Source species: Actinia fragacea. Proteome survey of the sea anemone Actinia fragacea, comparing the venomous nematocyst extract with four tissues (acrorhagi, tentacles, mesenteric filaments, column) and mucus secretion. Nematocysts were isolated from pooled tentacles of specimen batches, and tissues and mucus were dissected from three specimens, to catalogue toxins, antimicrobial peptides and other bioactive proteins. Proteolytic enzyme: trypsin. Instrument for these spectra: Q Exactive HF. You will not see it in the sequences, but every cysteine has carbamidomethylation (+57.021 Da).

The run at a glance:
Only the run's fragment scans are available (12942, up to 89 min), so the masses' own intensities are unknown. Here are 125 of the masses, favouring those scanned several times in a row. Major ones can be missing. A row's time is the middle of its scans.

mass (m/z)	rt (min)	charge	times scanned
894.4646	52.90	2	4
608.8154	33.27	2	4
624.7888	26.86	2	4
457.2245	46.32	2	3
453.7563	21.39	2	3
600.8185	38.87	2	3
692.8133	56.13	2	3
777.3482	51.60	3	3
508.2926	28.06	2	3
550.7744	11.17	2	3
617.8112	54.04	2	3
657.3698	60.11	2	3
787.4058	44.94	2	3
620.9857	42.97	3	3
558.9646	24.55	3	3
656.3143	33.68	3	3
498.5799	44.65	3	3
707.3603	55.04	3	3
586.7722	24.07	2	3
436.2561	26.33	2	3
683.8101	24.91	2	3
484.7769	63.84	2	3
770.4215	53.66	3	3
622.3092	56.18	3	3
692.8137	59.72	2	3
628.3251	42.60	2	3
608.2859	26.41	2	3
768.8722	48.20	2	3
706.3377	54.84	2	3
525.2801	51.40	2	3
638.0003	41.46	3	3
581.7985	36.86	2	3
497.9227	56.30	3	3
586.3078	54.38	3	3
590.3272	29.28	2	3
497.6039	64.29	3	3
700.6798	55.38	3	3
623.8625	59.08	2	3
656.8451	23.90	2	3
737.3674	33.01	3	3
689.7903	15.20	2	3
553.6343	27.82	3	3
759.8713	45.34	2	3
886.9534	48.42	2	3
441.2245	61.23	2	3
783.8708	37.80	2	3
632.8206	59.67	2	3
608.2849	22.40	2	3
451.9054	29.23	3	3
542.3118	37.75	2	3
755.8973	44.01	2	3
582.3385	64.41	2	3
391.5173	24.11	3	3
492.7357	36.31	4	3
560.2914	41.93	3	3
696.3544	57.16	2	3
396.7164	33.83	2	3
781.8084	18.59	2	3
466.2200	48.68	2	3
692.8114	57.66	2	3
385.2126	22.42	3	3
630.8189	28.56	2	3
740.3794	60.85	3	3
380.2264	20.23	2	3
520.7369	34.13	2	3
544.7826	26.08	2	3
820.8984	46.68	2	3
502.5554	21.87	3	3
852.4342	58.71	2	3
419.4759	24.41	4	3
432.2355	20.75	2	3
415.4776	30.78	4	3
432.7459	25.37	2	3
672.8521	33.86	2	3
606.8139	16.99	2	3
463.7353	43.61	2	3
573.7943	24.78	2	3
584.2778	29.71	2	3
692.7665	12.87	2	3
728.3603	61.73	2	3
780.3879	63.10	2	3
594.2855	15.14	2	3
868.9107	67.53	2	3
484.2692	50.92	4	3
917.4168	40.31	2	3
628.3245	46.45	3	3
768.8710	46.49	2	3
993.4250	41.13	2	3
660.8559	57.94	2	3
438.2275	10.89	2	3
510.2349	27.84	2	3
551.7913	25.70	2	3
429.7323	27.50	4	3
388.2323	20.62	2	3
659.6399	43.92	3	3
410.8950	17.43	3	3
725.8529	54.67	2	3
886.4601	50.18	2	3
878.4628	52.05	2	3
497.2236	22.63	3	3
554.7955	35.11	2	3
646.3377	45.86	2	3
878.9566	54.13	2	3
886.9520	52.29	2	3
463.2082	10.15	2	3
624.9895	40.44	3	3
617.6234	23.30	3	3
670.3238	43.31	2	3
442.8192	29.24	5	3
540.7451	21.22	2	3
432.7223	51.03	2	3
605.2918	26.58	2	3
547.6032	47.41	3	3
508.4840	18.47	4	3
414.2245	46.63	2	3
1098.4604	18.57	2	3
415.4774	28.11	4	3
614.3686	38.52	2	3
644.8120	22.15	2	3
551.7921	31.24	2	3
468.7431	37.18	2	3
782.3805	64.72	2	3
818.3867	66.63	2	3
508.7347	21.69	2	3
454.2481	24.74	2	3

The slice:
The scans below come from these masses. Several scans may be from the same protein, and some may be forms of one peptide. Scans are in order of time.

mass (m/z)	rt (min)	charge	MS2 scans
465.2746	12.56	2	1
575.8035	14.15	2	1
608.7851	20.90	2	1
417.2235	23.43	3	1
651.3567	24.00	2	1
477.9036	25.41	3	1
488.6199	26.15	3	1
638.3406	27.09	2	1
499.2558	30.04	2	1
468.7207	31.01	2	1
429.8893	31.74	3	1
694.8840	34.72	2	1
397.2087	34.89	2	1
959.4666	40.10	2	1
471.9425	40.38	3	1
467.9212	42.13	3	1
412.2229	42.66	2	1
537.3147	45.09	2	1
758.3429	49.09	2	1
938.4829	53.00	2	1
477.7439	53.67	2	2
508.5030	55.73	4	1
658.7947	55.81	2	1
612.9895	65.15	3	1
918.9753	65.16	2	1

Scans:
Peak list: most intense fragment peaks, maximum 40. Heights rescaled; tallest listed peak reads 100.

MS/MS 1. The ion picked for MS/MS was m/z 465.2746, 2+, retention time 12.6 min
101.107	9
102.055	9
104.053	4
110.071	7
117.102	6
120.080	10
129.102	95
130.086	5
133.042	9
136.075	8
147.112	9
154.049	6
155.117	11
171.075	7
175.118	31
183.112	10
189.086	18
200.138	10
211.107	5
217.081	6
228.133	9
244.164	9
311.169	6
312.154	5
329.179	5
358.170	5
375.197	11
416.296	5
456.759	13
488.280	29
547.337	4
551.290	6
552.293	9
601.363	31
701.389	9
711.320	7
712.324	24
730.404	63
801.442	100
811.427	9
Ions assigned:
101.107	a(1)
102.055	imm E
175.118	y(1)
183.112	b(2)-NH3
200.138	b(2)
311.169	b(3)-H2O
312.154	b(3)-NH3
329.179	b(3)
358.170	y(3)-NH3
375.197	y(3)
456.759	precursor-NH3++
488.280	y(4)
601.363	y(5)
730.404	y(6)
801.442	y(7)
Top hit: KAEILAER (99%)

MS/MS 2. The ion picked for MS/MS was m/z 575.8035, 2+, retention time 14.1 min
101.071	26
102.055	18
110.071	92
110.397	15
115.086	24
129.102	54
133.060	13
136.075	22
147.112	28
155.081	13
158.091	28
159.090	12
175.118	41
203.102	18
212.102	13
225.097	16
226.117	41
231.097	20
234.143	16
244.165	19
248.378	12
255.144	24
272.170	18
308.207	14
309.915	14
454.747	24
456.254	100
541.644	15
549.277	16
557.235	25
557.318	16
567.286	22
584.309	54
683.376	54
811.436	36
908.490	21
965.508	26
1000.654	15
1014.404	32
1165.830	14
Ions assigned:
101.071	imm Q
155.081	internal GP
158.091	a(3)
175.118	y(1)
225.097	b(4)-H2O
226.117	internal PQ
255.144	y(2)-NH3
272.170	y(2)
454.747	y(8)++
456.254	y(4)
549.277	b(7)-H2O
567.286	b(7)
584.309	y(5)
683.376	y(6)
811.436	y(7)
908.490	y(8)
965.508	y(9)
Top hit: GGAGPQVQPSPR (99%)

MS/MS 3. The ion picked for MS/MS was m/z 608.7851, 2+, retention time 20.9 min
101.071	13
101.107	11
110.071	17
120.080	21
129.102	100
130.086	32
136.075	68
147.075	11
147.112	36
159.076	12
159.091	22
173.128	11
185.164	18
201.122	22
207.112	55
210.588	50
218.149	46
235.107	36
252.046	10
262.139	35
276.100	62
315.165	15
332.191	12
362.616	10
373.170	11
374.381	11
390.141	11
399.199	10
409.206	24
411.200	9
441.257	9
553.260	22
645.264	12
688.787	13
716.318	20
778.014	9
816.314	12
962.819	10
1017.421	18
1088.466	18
Ions assigned:
101.071	imm Q
101.107	a(1)
129.102	y(1)-H2O
130.086	y(1)-NH3
136.075	imm Y
147.112	y(1)
159.091	imm W
262.139	y(2)
315.165	b(3)
373.170	y(3)-NH3
553.260	y(4)
716.318	y(5)
1017.421	y(7)
1088.466	y(8)
Top hit: KADWYYQDK (99%)

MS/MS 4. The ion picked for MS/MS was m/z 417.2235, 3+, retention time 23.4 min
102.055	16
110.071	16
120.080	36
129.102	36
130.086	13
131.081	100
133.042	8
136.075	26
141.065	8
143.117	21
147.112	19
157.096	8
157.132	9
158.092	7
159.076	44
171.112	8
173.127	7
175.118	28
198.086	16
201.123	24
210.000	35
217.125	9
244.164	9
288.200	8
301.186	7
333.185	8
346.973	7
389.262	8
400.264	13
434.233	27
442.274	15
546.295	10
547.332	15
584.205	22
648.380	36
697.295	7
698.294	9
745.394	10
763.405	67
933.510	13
Ions assigned:
120.080	imm F
129.102	y(1)-H2O
130.086	y(1)-NH3
131.081	a(2)
141.065	b(2)-H2O
143.117	internal GI-CO
147.112	y(1)
159.076	b(2)
171.112	internal GI
198.086	b(3)-H2O
244.164	y(2)
400.264	y(3)
546.295	y(10)++
547.332	y(4)
648.380	y(5)
745.394	y(6)-H2O
763.405	y(6)
933.510	y(8)
Top hit: SAGTGIDTFRPK (99%)

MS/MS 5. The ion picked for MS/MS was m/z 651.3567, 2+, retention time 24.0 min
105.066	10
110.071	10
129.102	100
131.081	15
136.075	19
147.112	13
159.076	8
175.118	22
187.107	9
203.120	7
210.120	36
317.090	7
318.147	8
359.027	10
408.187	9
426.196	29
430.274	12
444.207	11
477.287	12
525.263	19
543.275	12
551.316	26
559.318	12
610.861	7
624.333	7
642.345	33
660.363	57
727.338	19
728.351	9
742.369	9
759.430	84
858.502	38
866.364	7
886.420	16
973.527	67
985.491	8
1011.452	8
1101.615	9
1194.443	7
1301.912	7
Ions assigned:
175.118	y(1)
426.196	b(4)-H2O
430.274	y(4)
444.207	b(4)
525.263	b(5)-H2O
543.275	b(5)
551.316	y(10)++
559.318	y(5)
624.333	b(6)-H2O
642.345	b(6)
660.363	y(6)
759.430	y(7)
858.502	y(8)
973.527	y(9)
1101.615	y(10)
Top hit: EAKDVVTEAAIR (99%)

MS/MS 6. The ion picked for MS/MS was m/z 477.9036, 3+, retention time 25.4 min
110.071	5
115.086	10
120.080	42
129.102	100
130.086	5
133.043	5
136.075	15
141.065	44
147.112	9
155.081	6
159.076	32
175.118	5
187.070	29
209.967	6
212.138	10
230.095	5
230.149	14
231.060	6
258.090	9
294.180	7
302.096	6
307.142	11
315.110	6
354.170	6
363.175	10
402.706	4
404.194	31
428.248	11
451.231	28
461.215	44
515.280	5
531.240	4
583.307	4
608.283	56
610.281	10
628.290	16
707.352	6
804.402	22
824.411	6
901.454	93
Ions assigned:
120.080	imm F
129.102	y(1)-H2O
130.086	y(1)-NH3
133.043	imm C(cam)
147.112	y(1)
155.081	internal GP
159.076	a(2)
187.070	b(2)
212.138	internal TK-H2O
230.095	internal PC-CO
230.149	internal TK
231.060	internal DD
258.090	internal PC
294.180	internal PPV
302.096	b(3)
307.142	y(2)
315.110	internal GPC
354.170	b(7)-H2O++
363.175	b(7)++
402.706	y(7)++
404.194	y(3)
451.231	y(8)++
461.215	y(4)
515.280	y(9)++
531.240	b(5)
608.283	y(5)
610.281	b(6)-H2O
628.290	b(6)
707.352	y(6)
804.402	y(7)
824.411	b(8)
901.454	y(8)
Top hit: ADDTKPPVFGPCK (99%)

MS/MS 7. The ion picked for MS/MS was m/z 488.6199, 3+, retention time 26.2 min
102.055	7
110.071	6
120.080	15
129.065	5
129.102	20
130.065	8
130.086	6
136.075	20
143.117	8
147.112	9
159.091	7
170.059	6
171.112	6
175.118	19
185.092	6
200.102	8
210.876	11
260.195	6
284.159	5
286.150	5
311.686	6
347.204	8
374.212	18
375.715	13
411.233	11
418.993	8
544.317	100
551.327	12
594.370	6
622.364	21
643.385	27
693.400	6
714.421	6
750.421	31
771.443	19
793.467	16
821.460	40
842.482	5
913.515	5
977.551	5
Ions assigned:
129.065	internal AG
143.117	internal VA-CO
171.112	internal VA
175.118	y(1)
200.102	internal AQ
286.150	y(2)-NH3
311.686	b(6)++
347.204	b(7)++
374.212	y(3)
375.715	b(8)++
411.233	b(9)++
544.317	y(5)
551.327	b(5)
594.370	a(6)
622.364	b(6)
643.385	y(6)
693.400	b(7)
714.421	y(7)
750.421	b(8)
771.443	y(8)
793.467	a(9)
821.460	b(9)
842.482	y(9)
913.515	y(10)
977.551	b(11)
Top hit: TRPPVAAGAVGLAQR (99%)

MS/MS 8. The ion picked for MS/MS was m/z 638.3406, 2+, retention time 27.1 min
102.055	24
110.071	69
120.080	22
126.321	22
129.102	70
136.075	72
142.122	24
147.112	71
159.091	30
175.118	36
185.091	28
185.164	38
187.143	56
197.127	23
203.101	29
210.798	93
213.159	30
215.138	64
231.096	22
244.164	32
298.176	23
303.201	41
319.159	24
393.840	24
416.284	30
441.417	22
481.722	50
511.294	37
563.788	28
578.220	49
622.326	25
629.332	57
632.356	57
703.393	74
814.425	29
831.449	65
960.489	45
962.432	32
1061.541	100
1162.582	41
Ions assigned:
102.055	imm E
129.102	y(1)-H2O
147.112	y(1)
185.091	internal TT-H2O
187.143	a(2)
197.127	b(2)-H2O
203.101	internal TT
215.138	b(2)
231.096	internal TE
298.176	b(3)-H2O
303.201	y(3)
416.284	y(4)
629.332	precursor-H2O++
632.356	y(6)
703.393	y(7)
814.425	y(8)-NH3
831.449	y(8)
960.489	y(9)
1061.541	y(10)
1162.582	y(11)
Top hit: ITTEQASEIGVK (99%)

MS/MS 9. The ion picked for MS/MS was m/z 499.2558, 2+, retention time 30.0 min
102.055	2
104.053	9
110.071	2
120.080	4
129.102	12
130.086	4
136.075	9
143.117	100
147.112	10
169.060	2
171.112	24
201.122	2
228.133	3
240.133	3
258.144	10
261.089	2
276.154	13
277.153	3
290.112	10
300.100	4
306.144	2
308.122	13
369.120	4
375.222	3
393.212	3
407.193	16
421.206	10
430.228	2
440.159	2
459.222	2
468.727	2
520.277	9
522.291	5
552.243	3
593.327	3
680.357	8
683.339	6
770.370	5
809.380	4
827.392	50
Ions assigned:
102.055	imm E
104.053	imm M
129.102	y(1)-H2O
130.086	y(1)-NH3
136.075	imm Y
143.117	a(2)
147.112	y(1)
171.112	b(2)
228.133	b(3)
258.144	y(2)-H2O
261.089	internal ME
276.154	y(2)
277.153	internal YL
290.112	internal GSY-H2O
308.122	internal GSY
407.193	y(3)
421.206	internal GSYL
520.277	y(4)
683.339	y(5)
770.370	y(6)
809.380	y(7)-H2O
827.392	y(7)
Top hit: AVGSYLMEK (99%)

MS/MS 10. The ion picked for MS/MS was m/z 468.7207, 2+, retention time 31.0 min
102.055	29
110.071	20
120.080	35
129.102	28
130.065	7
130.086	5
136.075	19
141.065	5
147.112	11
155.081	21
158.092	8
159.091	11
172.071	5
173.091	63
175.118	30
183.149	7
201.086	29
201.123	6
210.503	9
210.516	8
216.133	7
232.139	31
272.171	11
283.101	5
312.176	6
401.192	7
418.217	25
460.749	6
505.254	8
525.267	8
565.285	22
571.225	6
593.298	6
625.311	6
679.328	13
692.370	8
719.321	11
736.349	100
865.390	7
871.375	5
Ions assigned:
102.055	imm E
120.080	imm F
158.092	y(1)-NH3
159.091	imm W
172.071	internal GN
173.091	a(2)
175.118	y(1)
201.086	b(2)
232.139	y(2)
401.192	y(3)-NH3
418.217	y(3)
565.285	y(4)
679.328	y(5)
719.321	y(6)-NH3
736.349	y(6)
865.390	y(7)
Top hit: AEGNFWGR (99%)

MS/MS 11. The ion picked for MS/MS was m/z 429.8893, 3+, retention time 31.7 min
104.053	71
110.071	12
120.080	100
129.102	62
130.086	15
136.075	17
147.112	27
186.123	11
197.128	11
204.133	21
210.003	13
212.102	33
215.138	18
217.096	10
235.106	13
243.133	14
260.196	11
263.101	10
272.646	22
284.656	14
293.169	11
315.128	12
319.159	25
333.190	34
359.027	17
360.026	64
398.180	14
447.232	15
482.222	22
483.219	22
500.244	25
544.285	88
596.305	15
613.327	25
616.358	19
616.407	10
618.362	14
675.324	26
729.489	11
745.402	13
Ions assigned:
104.053	imm M
129.102	y(1)-H2O
130.086	y(1)-NH3
147.112	y(1)
186.123	b(2)
212.102	internal PN
272.646	y(4)++
315.128	internal ENA
333.190	y(2)
398.180	internal PNW
447.232	y(3)
483.219	b(5)-NH3
500.244	b(5)
544.285	y(4)
596.305	b(6)-NH3
613.327	b(6)
675.324	y(5)
Top hit: GKENALMPNWK (99%)

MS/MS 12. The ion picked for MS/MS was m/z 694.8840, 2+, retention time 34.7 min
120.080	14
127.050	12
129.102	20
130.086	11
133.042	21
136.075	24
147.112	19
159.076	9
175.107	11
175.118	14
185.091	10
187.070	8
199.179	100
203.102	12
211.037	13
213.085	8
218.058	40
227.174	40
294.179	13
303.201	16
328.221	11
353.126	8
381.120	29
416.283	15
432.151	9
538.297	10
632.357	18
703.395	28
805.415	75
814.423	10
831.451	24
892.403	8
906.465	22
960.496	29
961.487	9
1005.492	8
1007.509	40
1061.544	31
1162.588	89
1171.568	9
Compared with scan 8, the neutral mass is about 113.09 Da heavier. Shared peaks include that scan's y(3), y(4), y(6), y(7), y(8), y(9), y(10) and y(11). Moved by the same mass: that scan's b(2) to 328.221 (b(3) here).
Ions assigned:
129.102	y(1)-H2O
130.086	y(1)-NH3
147.112	y(1)
159.076	internal AS
175.107	internal TT-CO
185.091	internal TT-H2O
199.179	a(2)
203.102	internal TT
227.174	b(2)
303.201	y(3)
328.221	b(3)
416.283	y(4)
632.357	y(6)
703.395	y(7)
814.423	y(8)-NH3
831.451	y(8)
960.496	y(9)
1061.544	y(10)
1162.588	y(11)
Top hit: IITTEQASEIGVK (99%)

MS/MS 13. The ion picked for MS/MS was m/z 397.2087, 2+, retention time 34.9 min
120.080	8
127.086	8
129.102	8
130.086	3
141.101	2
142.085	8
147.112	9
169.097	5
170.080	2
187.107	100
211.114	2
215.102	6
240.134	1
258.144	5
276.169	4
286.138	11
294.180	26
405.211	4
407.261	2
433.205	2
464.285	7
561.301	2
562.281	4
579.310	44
Ions assigned: nothing assigned
Top hit: no reliable match

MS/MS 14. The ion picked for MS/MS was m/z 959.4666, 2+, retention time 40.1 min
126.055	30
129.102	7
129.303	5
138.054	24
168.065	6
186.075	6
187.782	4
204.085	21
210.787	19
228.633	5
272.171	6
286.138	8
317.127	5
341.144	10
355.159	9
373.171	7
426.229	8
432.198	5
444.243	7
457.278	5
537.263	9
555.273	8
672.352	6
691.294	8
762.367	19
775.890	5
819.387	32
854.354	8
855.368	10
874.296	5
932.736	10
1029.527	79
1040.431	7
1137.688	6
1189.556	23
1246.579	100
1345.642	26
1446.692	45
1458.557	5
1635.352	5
Ions assigned:
286.138	b(3)
317.127	internal VGC
355.159	b(4)-H2O
373.171	b(4)
555.273	b(6)-H2O
672.352	b(7)
762.367	y(8)
819.387	y(9)
1029.527	y(11)
1189.556	y(12)
1246.579	y(13)
1345.642	y(14)
1446.692	y(15)
Top hit: IGDSVTVGCPLGPSGSSATR (40%)

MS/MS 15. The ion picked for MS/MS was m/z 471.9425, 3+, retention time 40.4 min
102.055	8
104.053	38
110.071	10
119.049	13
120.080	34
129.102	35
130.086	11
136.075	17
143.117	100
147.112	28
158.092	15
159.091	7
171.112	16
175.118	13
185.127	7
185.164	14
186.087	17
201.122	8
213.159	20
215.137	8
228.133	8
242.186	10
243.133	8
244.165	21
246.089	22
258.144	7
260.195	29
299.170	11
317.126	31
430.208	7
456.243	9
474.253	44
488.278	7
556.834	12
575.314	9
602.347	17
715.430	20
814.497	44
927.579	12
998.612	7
Ions assigned:
102.055	imm E
104.053	imm M
129.102	y(1)-H2O
130.086	y(1)-NH3
143.117	a(2)
147.112	y(1)
158.092	internal NA-CO
171.112	b(2)
185.127	internal AI
185.164	internal IV-CO
186.087	internal NA
213.159	internal IV
242.186	internal IK
246.089	internal MN
258.144	y(2)-H2O
299.170	internal NAI
317.126	internal MNA
430.208	internal LMNA
456.243	y(4)-H2O
474.253	y(4)
556.834	y(10)++
602.347	y(5)
715.430	y(6)
814.497	y(7)
927.579	y(8)
998.612	y(9)
Top hit: GLMNAIVIKPTEK (99%)

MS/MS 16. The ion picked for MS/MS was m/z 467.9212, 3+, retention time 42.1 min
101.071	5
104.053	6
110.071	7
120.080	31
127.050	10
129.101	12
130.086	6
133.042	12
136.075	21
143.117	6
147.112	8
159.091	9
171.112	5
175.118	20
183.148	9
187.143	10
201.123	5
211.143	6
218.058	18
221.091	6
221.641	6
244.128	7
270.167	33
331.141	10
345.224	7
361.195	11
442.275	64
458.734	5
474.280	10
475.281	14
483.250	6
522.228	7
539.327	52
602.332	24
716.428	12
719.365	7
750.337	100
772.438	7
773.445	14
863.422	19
Ions assigned: nothing assigned
Top hit: not identified

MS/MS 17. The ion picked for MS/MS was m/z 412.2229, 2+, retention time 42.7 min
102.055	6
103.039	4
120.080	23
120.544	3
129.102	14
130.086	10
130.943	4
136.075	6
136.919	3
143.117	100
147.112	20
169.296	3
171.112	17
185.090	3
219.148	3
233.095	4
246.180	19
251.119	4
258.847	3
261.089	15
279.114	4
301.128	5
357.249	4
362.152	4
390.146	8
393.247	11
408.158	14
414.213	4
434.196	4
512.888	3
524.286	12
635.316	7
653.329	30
Ions assigned:
102.055	imm E
120.080	imm F
129.102	y(1)-H2O
130.086	y(1)-NH3
143.117	a(2)
147.112	y(1)
171.112	b(2)
233.095	internal EM-CO
246.180	y(2)
251.119	internal MF-CO
261.089	internal EM
279.114	internal MF
390.146	internal EMF-H2O
393.247	y(3)
408.158	internal EMF
524.286	y(4)
635.316	y(5)-H2O
653.329	y(5)
Top hit: GLEMFVK (99%)

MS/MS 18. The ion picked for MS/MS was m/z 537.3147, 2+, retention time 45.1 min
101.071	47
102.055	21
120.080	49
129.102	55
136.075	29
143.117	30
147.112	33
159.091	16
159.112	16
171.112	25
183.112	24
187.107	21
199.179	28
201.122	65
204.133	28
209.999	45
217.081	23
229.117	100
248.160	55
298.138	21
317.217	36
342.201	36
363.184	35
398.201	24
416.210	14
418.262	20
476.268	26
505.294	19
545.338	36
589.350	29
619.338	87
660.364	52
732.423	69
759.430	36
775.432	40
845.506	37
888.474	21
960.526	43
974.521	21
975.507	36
Ions assigned:
129.102	y(1)-H2O
143.117	internal LG-CO
147.112	y(1)
171.112	internal LG
187.107	y(2)-NH3
201.122	a(2)
204.133	y(2)
229.117	b(2)
317.217	y(3)
342.201	b(3)
416.210	internal INST
418.262	y(4)
505.294	y(5)
619.338	y(6)
732.423	y(7)
845.506	y(8)
960.526	y(9)
Top hit: IDIINSTLGK (99%)

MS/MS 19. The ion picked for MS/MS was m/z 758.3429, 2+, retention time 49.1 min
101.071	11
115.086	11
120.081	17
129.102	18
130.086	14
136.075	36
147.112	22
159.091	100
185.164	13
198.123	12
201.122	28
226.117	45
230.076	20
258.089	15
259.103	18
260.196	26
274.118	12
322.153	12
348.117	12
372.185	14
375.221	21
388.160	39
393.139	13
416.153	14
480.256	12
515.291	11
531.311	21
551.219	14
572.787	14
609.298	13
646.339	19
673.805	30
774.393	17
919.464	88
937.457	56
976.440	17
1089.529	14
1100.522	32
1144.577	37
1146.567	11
Ions assigned:
101.071	imm Q
129.102	y(1)-H2O
130.086	y(1)-NH3
136.075	imm Y
147.112	y(1)
159.091	imm W
230.076	b(3)
260.196	y(2)
375.221	y(3)
388.160	a(4)
416.153	b(4)
531.311	y(5)
646.339	y(6)
774.393	y(7)
937.457	y(8)
1100.522	y(9)
Top hit: GGDWYYQDGVDIK (99%)

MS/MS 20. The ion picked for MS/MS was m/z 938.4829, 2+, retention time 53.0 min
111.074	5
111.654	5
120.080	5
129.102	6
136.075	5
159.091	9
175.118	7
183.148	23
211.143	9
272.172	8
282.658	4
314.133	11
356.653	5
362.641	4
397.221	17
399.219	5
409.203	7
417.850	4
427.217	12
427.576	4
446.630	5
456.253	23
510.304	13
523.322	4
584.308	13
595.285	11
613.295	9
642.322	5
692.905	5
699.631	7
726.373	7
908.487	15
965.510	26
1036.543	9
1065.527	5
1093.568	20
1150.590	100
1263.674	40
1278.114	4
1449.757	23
Relative to scan 2, this peptide measures about 725.36 Da heavier. Recurring here: that scan's y(1), y(2), y(4), y(5), y(8) and y(9).
Ions assigned:
159.091	imm W
175.118	y(1)
183.148	internal PI-CO
211.143	internal PI
272.172	y(2)
314.133	b(3)
397.221	internal PIW
399.219	a(4)
409.203	b(4)-H2O
427.217	b(4)
456.253	y(4)
510.304	internal PIWL
584.308	y(5)
595.285	b(5)-H2O
613.295	b(5)
726.373	b(6)
908.487	y(8)
965.510	y(9)
1036.543	y(10)
1065.527	b(11)
1093.568	y(11)
1150.590	y(12)
1263.674	y(13)
1449.757	y(14)
Top hit: SEPIWLGGAGPQVQPSPR (90%)

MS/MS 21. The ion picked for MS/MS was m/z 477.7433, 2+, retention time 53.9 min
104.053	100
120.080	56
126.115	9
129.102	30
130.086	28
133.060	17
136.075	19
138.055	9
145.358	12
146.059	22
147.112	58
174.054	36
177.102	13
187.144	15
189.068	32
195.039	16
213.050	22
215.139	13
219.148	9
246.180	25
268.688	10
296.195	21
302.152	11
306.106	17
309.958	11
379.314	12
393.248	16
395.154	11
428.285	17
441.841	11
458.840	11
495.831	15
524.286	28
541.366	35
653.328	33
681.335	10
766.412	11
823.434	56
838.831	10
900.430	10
Compared with scan 17, this peptide measures about 131.04 Da heavier. Recurring here: scan 17's y(1), y(2), y(3), y(4) and y(5). Shifted by that mass: that scan's b(2) to 302.152 (b(3) here).
Ions assigned:
104.053	imm M
120.080	imm F
129.102	y(1)-H2O
130.086	y(1)-NH3
147.112	y(1)
189.068	b(2)
246.180	y(2)
302.152	b(3)
393.248	y(3)
524.286	y(4)
653.328	y(5)
766.412	y(6)
823.434	y(7)
Top hit: MGLEMFVK (99%)

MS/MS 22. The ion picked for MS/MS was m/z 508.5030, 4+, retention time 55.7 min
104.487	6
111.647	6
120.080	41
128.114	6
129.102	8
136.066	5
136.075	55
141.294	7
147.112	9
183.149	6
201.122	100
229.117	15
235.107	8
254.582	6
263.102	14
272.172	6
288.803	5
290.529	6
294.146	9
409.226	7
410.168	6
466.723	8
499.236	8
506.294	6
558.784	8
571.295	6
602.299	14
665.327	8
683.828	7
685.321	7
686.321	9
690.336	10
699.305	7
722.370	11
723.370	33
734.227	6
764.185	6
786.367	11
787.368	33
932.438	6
Ions assigned:
120.080	imm F
136.075	imm Y
235.107	a(2)
263.102	b(2)
272.172	y(2)
409.226	y(3)
410.168	b(3)
466.723	y(8)++
558.784	y(10)++
602.299	y(11)++
665.327	b(6)
683.828	y(12)++
690.336	y(6)
932.438	y(8)
Top hit: FDFLAAYSALNQGHSHPR (99%)

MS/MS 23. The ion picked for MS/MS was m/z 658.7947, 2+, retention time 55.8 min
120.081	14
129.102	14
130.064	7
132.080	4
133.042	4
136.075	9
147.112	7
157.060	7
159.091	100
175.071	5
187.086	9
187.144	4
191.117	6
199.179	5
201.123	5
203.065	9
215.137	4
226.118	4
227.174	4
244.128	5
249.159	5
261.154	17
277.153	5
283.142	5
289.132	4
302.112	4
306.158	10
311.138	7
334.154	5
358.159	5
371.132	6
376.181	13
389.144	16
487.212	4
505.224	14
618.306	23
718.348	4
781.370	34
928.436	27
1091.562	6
Ions assigned:
120.081	imm F
129.102	y(1)-H2O
136.075	imm Y
147.112	y(1)
159.091	imm W
175.071	a(2)
203.065	b(2)
244.128	y(2)-NH3
249.159	internal YL-CO
261.154	y(2)
277.153	internal YL
283.142	internal FY-CO
302.112	internal DW
306.158	internal WF-CO
311.138	internal FY
334.154	internal WF
358.159	internal LED
371.132	b(3)-H2O
376.181	y(3)
389.144	b(3)
487.212	y(4)-H2O
505.224	y(4)
618.306	y(5)
781.370	y(6)
928.436	y(7)
Top hit: SDWFYLEDNK (99%)

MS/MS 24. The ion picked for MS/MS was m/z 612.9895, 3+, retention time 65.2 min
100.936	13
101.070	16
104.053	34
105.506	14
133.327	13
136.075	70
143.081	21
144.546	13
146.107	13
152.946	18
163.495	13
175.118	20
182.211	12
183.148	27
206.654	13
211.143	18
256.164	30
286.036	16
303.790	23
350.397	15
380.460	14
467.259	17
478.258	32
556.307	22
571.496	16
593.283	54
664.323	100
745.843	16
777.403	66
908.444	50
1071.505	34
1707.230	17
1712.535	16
Ions assigned:
104.053	imm M
136.075	imm Y
143.081	b(2)
175.118	y(1)
183.148	internal PI-CO
211.143	internal PI
256.164	b(3)
467.259	b(6)-H2O
478.258	y(4)
556.307	b(7)
593.283	y(5)
664.323	y(6)
777.403	y(7)
908.444	y(8)
1071.505	y(9)
Top hit: AALAASAPIYMLADTTTR (99%)

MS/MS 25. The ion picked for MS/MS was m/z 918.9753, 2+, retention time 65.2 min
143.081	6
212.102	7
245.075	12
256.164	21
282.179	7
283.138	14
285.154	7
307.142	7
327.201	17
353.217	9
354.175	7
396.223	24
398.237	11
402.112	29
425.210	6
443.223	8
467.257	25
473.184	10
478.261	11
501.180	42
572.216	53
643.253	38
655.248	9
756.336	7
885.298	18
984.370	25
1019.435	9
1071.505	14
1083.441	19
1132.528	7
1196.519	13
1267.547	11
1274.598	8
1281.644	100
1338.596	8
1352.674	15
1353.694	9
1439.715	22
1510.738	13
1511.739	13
The same neutral mass as scan 24, at another charge and at about the same time. Shared peaks include that scan's b(2), b(3), y(4) and y(9).
Ions assigned:
143.081	b(2)
256.164	b(3)
282.179	internal API
327.201	b(4)
398.237	b(5)
467.257	b(6)-H2O
478.261	y(4)
1071.505	y(9)
1281.644	y(11)
1352.674	y(12)
1439.715	y(13)
1510.738	y(14)
1511.739	y(14) 13C
Top hit: AALAASAPIYMLADTTTR (90%)

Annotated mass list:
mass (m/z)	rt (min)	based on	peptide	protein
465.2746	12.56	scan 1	KAEILAER	Glucosidase 2 subunit beta (A0A6P8HD93)
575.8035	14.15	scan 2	GGAGPQVQPSPR	Uncharacterized protein LOC116288480 isoform X1 (A0A6P8H6L8)
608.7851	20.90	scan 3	KADWYYQDK	Uncharacterized protein LOC116288480 isoform X1 (A0A6P8H6L8)
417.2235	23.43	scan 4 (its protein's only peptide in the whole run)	SAGTGIDTFRPK	Transcobalamin-2-like (A0A6P8HXQ5) (rests on one peptide)
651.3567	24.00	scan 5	EAKDVVTEAAIR	Receptor expression-enhancing protein (A0A6P8J6W4)
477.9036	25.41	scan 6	ADDTKPPVFGPCK	Fumarylacetoacetase (A0A6P8HUT2)
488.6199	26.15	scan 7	TRPPVAAGAVGLAQR	Medium-chain specific acyl-CoA dehydrogenase, mitochondrial (A0A6P8HX40)
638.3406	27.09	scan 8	ITTEQASEIGVK	2-amino-3-ketobutyrate coenzyme A ligase, mitochondrial (A0A6P8J2K4)
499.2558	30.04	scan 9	AVGSYLMEK	Alanine--glyoxylate aminotransferase (A0A6P8ICF4)
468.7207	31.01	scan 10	AEGNFWGR	Ornithine aminotransferase (A0A6P8IRH7)
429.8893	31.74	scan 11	GKENALMPNWK	Fumarylacetoacetase (A0A6P8HUT2)
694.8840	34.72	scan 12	IITTEQASEIGVK	2-amino-3-ketobutyrate coenzyme A ligase, mitochondrial (A0A6P8J2K4)
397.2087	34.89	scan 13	unknown	-
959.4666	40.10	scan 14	IGDSVTVGCPLGPSGSSATR (only a guess)	-
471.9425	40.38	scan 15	GLMNAIVIKPTEK	Ornithine aminotransferase (A0A6P8IRH7)
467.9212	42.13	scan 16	unknown	-
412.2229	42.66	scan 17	GLEMFVK	Alanine--glyoxylate aminotransferase (A0A6P8ICF4)
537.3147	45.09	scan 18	IDIINSTLGK	2-amino-3-ketobutyrate coenzyme A ligase, mitochondrial (A0A6P8J2K4)
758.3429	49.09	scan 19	GGDWYYQDGVDIK	Uncharacterized protein LOC116288480 isoform X1 (A0A6P8H6L8)
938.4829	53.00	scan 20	SEPIWLGGAGPQVQPSPR	Uncharacterized protein LOC116288480 isoform X1 (A0A6P8H6L8)
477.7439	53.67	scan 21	MGLEMFVK	Alanine--glyoxylate aminotransferase (A0A6P8ICF4)
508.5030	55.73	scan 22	FDFLAAYSALNQGHSHPR	Ornithine aminotransferase (A0A6P8IRH7)
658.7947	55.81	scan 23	SDWFYLEDNK	Uncharacterized protein LOC116288480 isoform X1 (A0A6P8H6L8)
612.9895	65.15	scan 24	AALAASAPIYMLADTTTR	Dipeptidyl peptidase 2-like (A0A6P8ILP8)
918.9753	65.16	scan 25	AALAASAPIYMLADTTTR	Dipeptidyl peptidase 2-like (A0A6P8ILP8)

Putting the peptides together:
- Scans 2, 3, 19, 20 and 23: 5 peptides of Uncharacterized protein LOC116288480 isoform X1 (LOC116288480, A0A6P8H6L8, Actinia tenebrosa). These scans cover residues 87-95, 209-221, 283-292 and 333-350 of its 366 residues.
- Scans 6 and 11: 2 peptides of Fumarylacetoacetase (LOC116295459, A0A6P8HUT2, Actinia tenebrosa). These scans cover residues 143-153 and 182-194 of its 418 residues.
- Scans 8, 12 and 18: 3 peptides of 2-amino-3-ketobutyrate coenzyme A ligase, mitochondrial (LOC116306389, A0A6P8J2K4, Actinia tenebrosa). These scans cover residues 52-64 and 259-268 of its 424 residues.
- Scans 9, 17 and 21: 3 peptides of Alanine--glyoxylate aminotransferase (LOC116300507, A0A6P8ICF4, Actinia tenebrosa). These scans cover residues 309-316 and 339-347 of its 396 residues.
- Scans 10, 15 and 22: 3 peptides of Ornithine aminotransferase (LOC116303457, A0A6P8IRH7, Actinia tenebrosa). These scans cover residues 72-89, 166-173 and 368-380 of its 433 residues.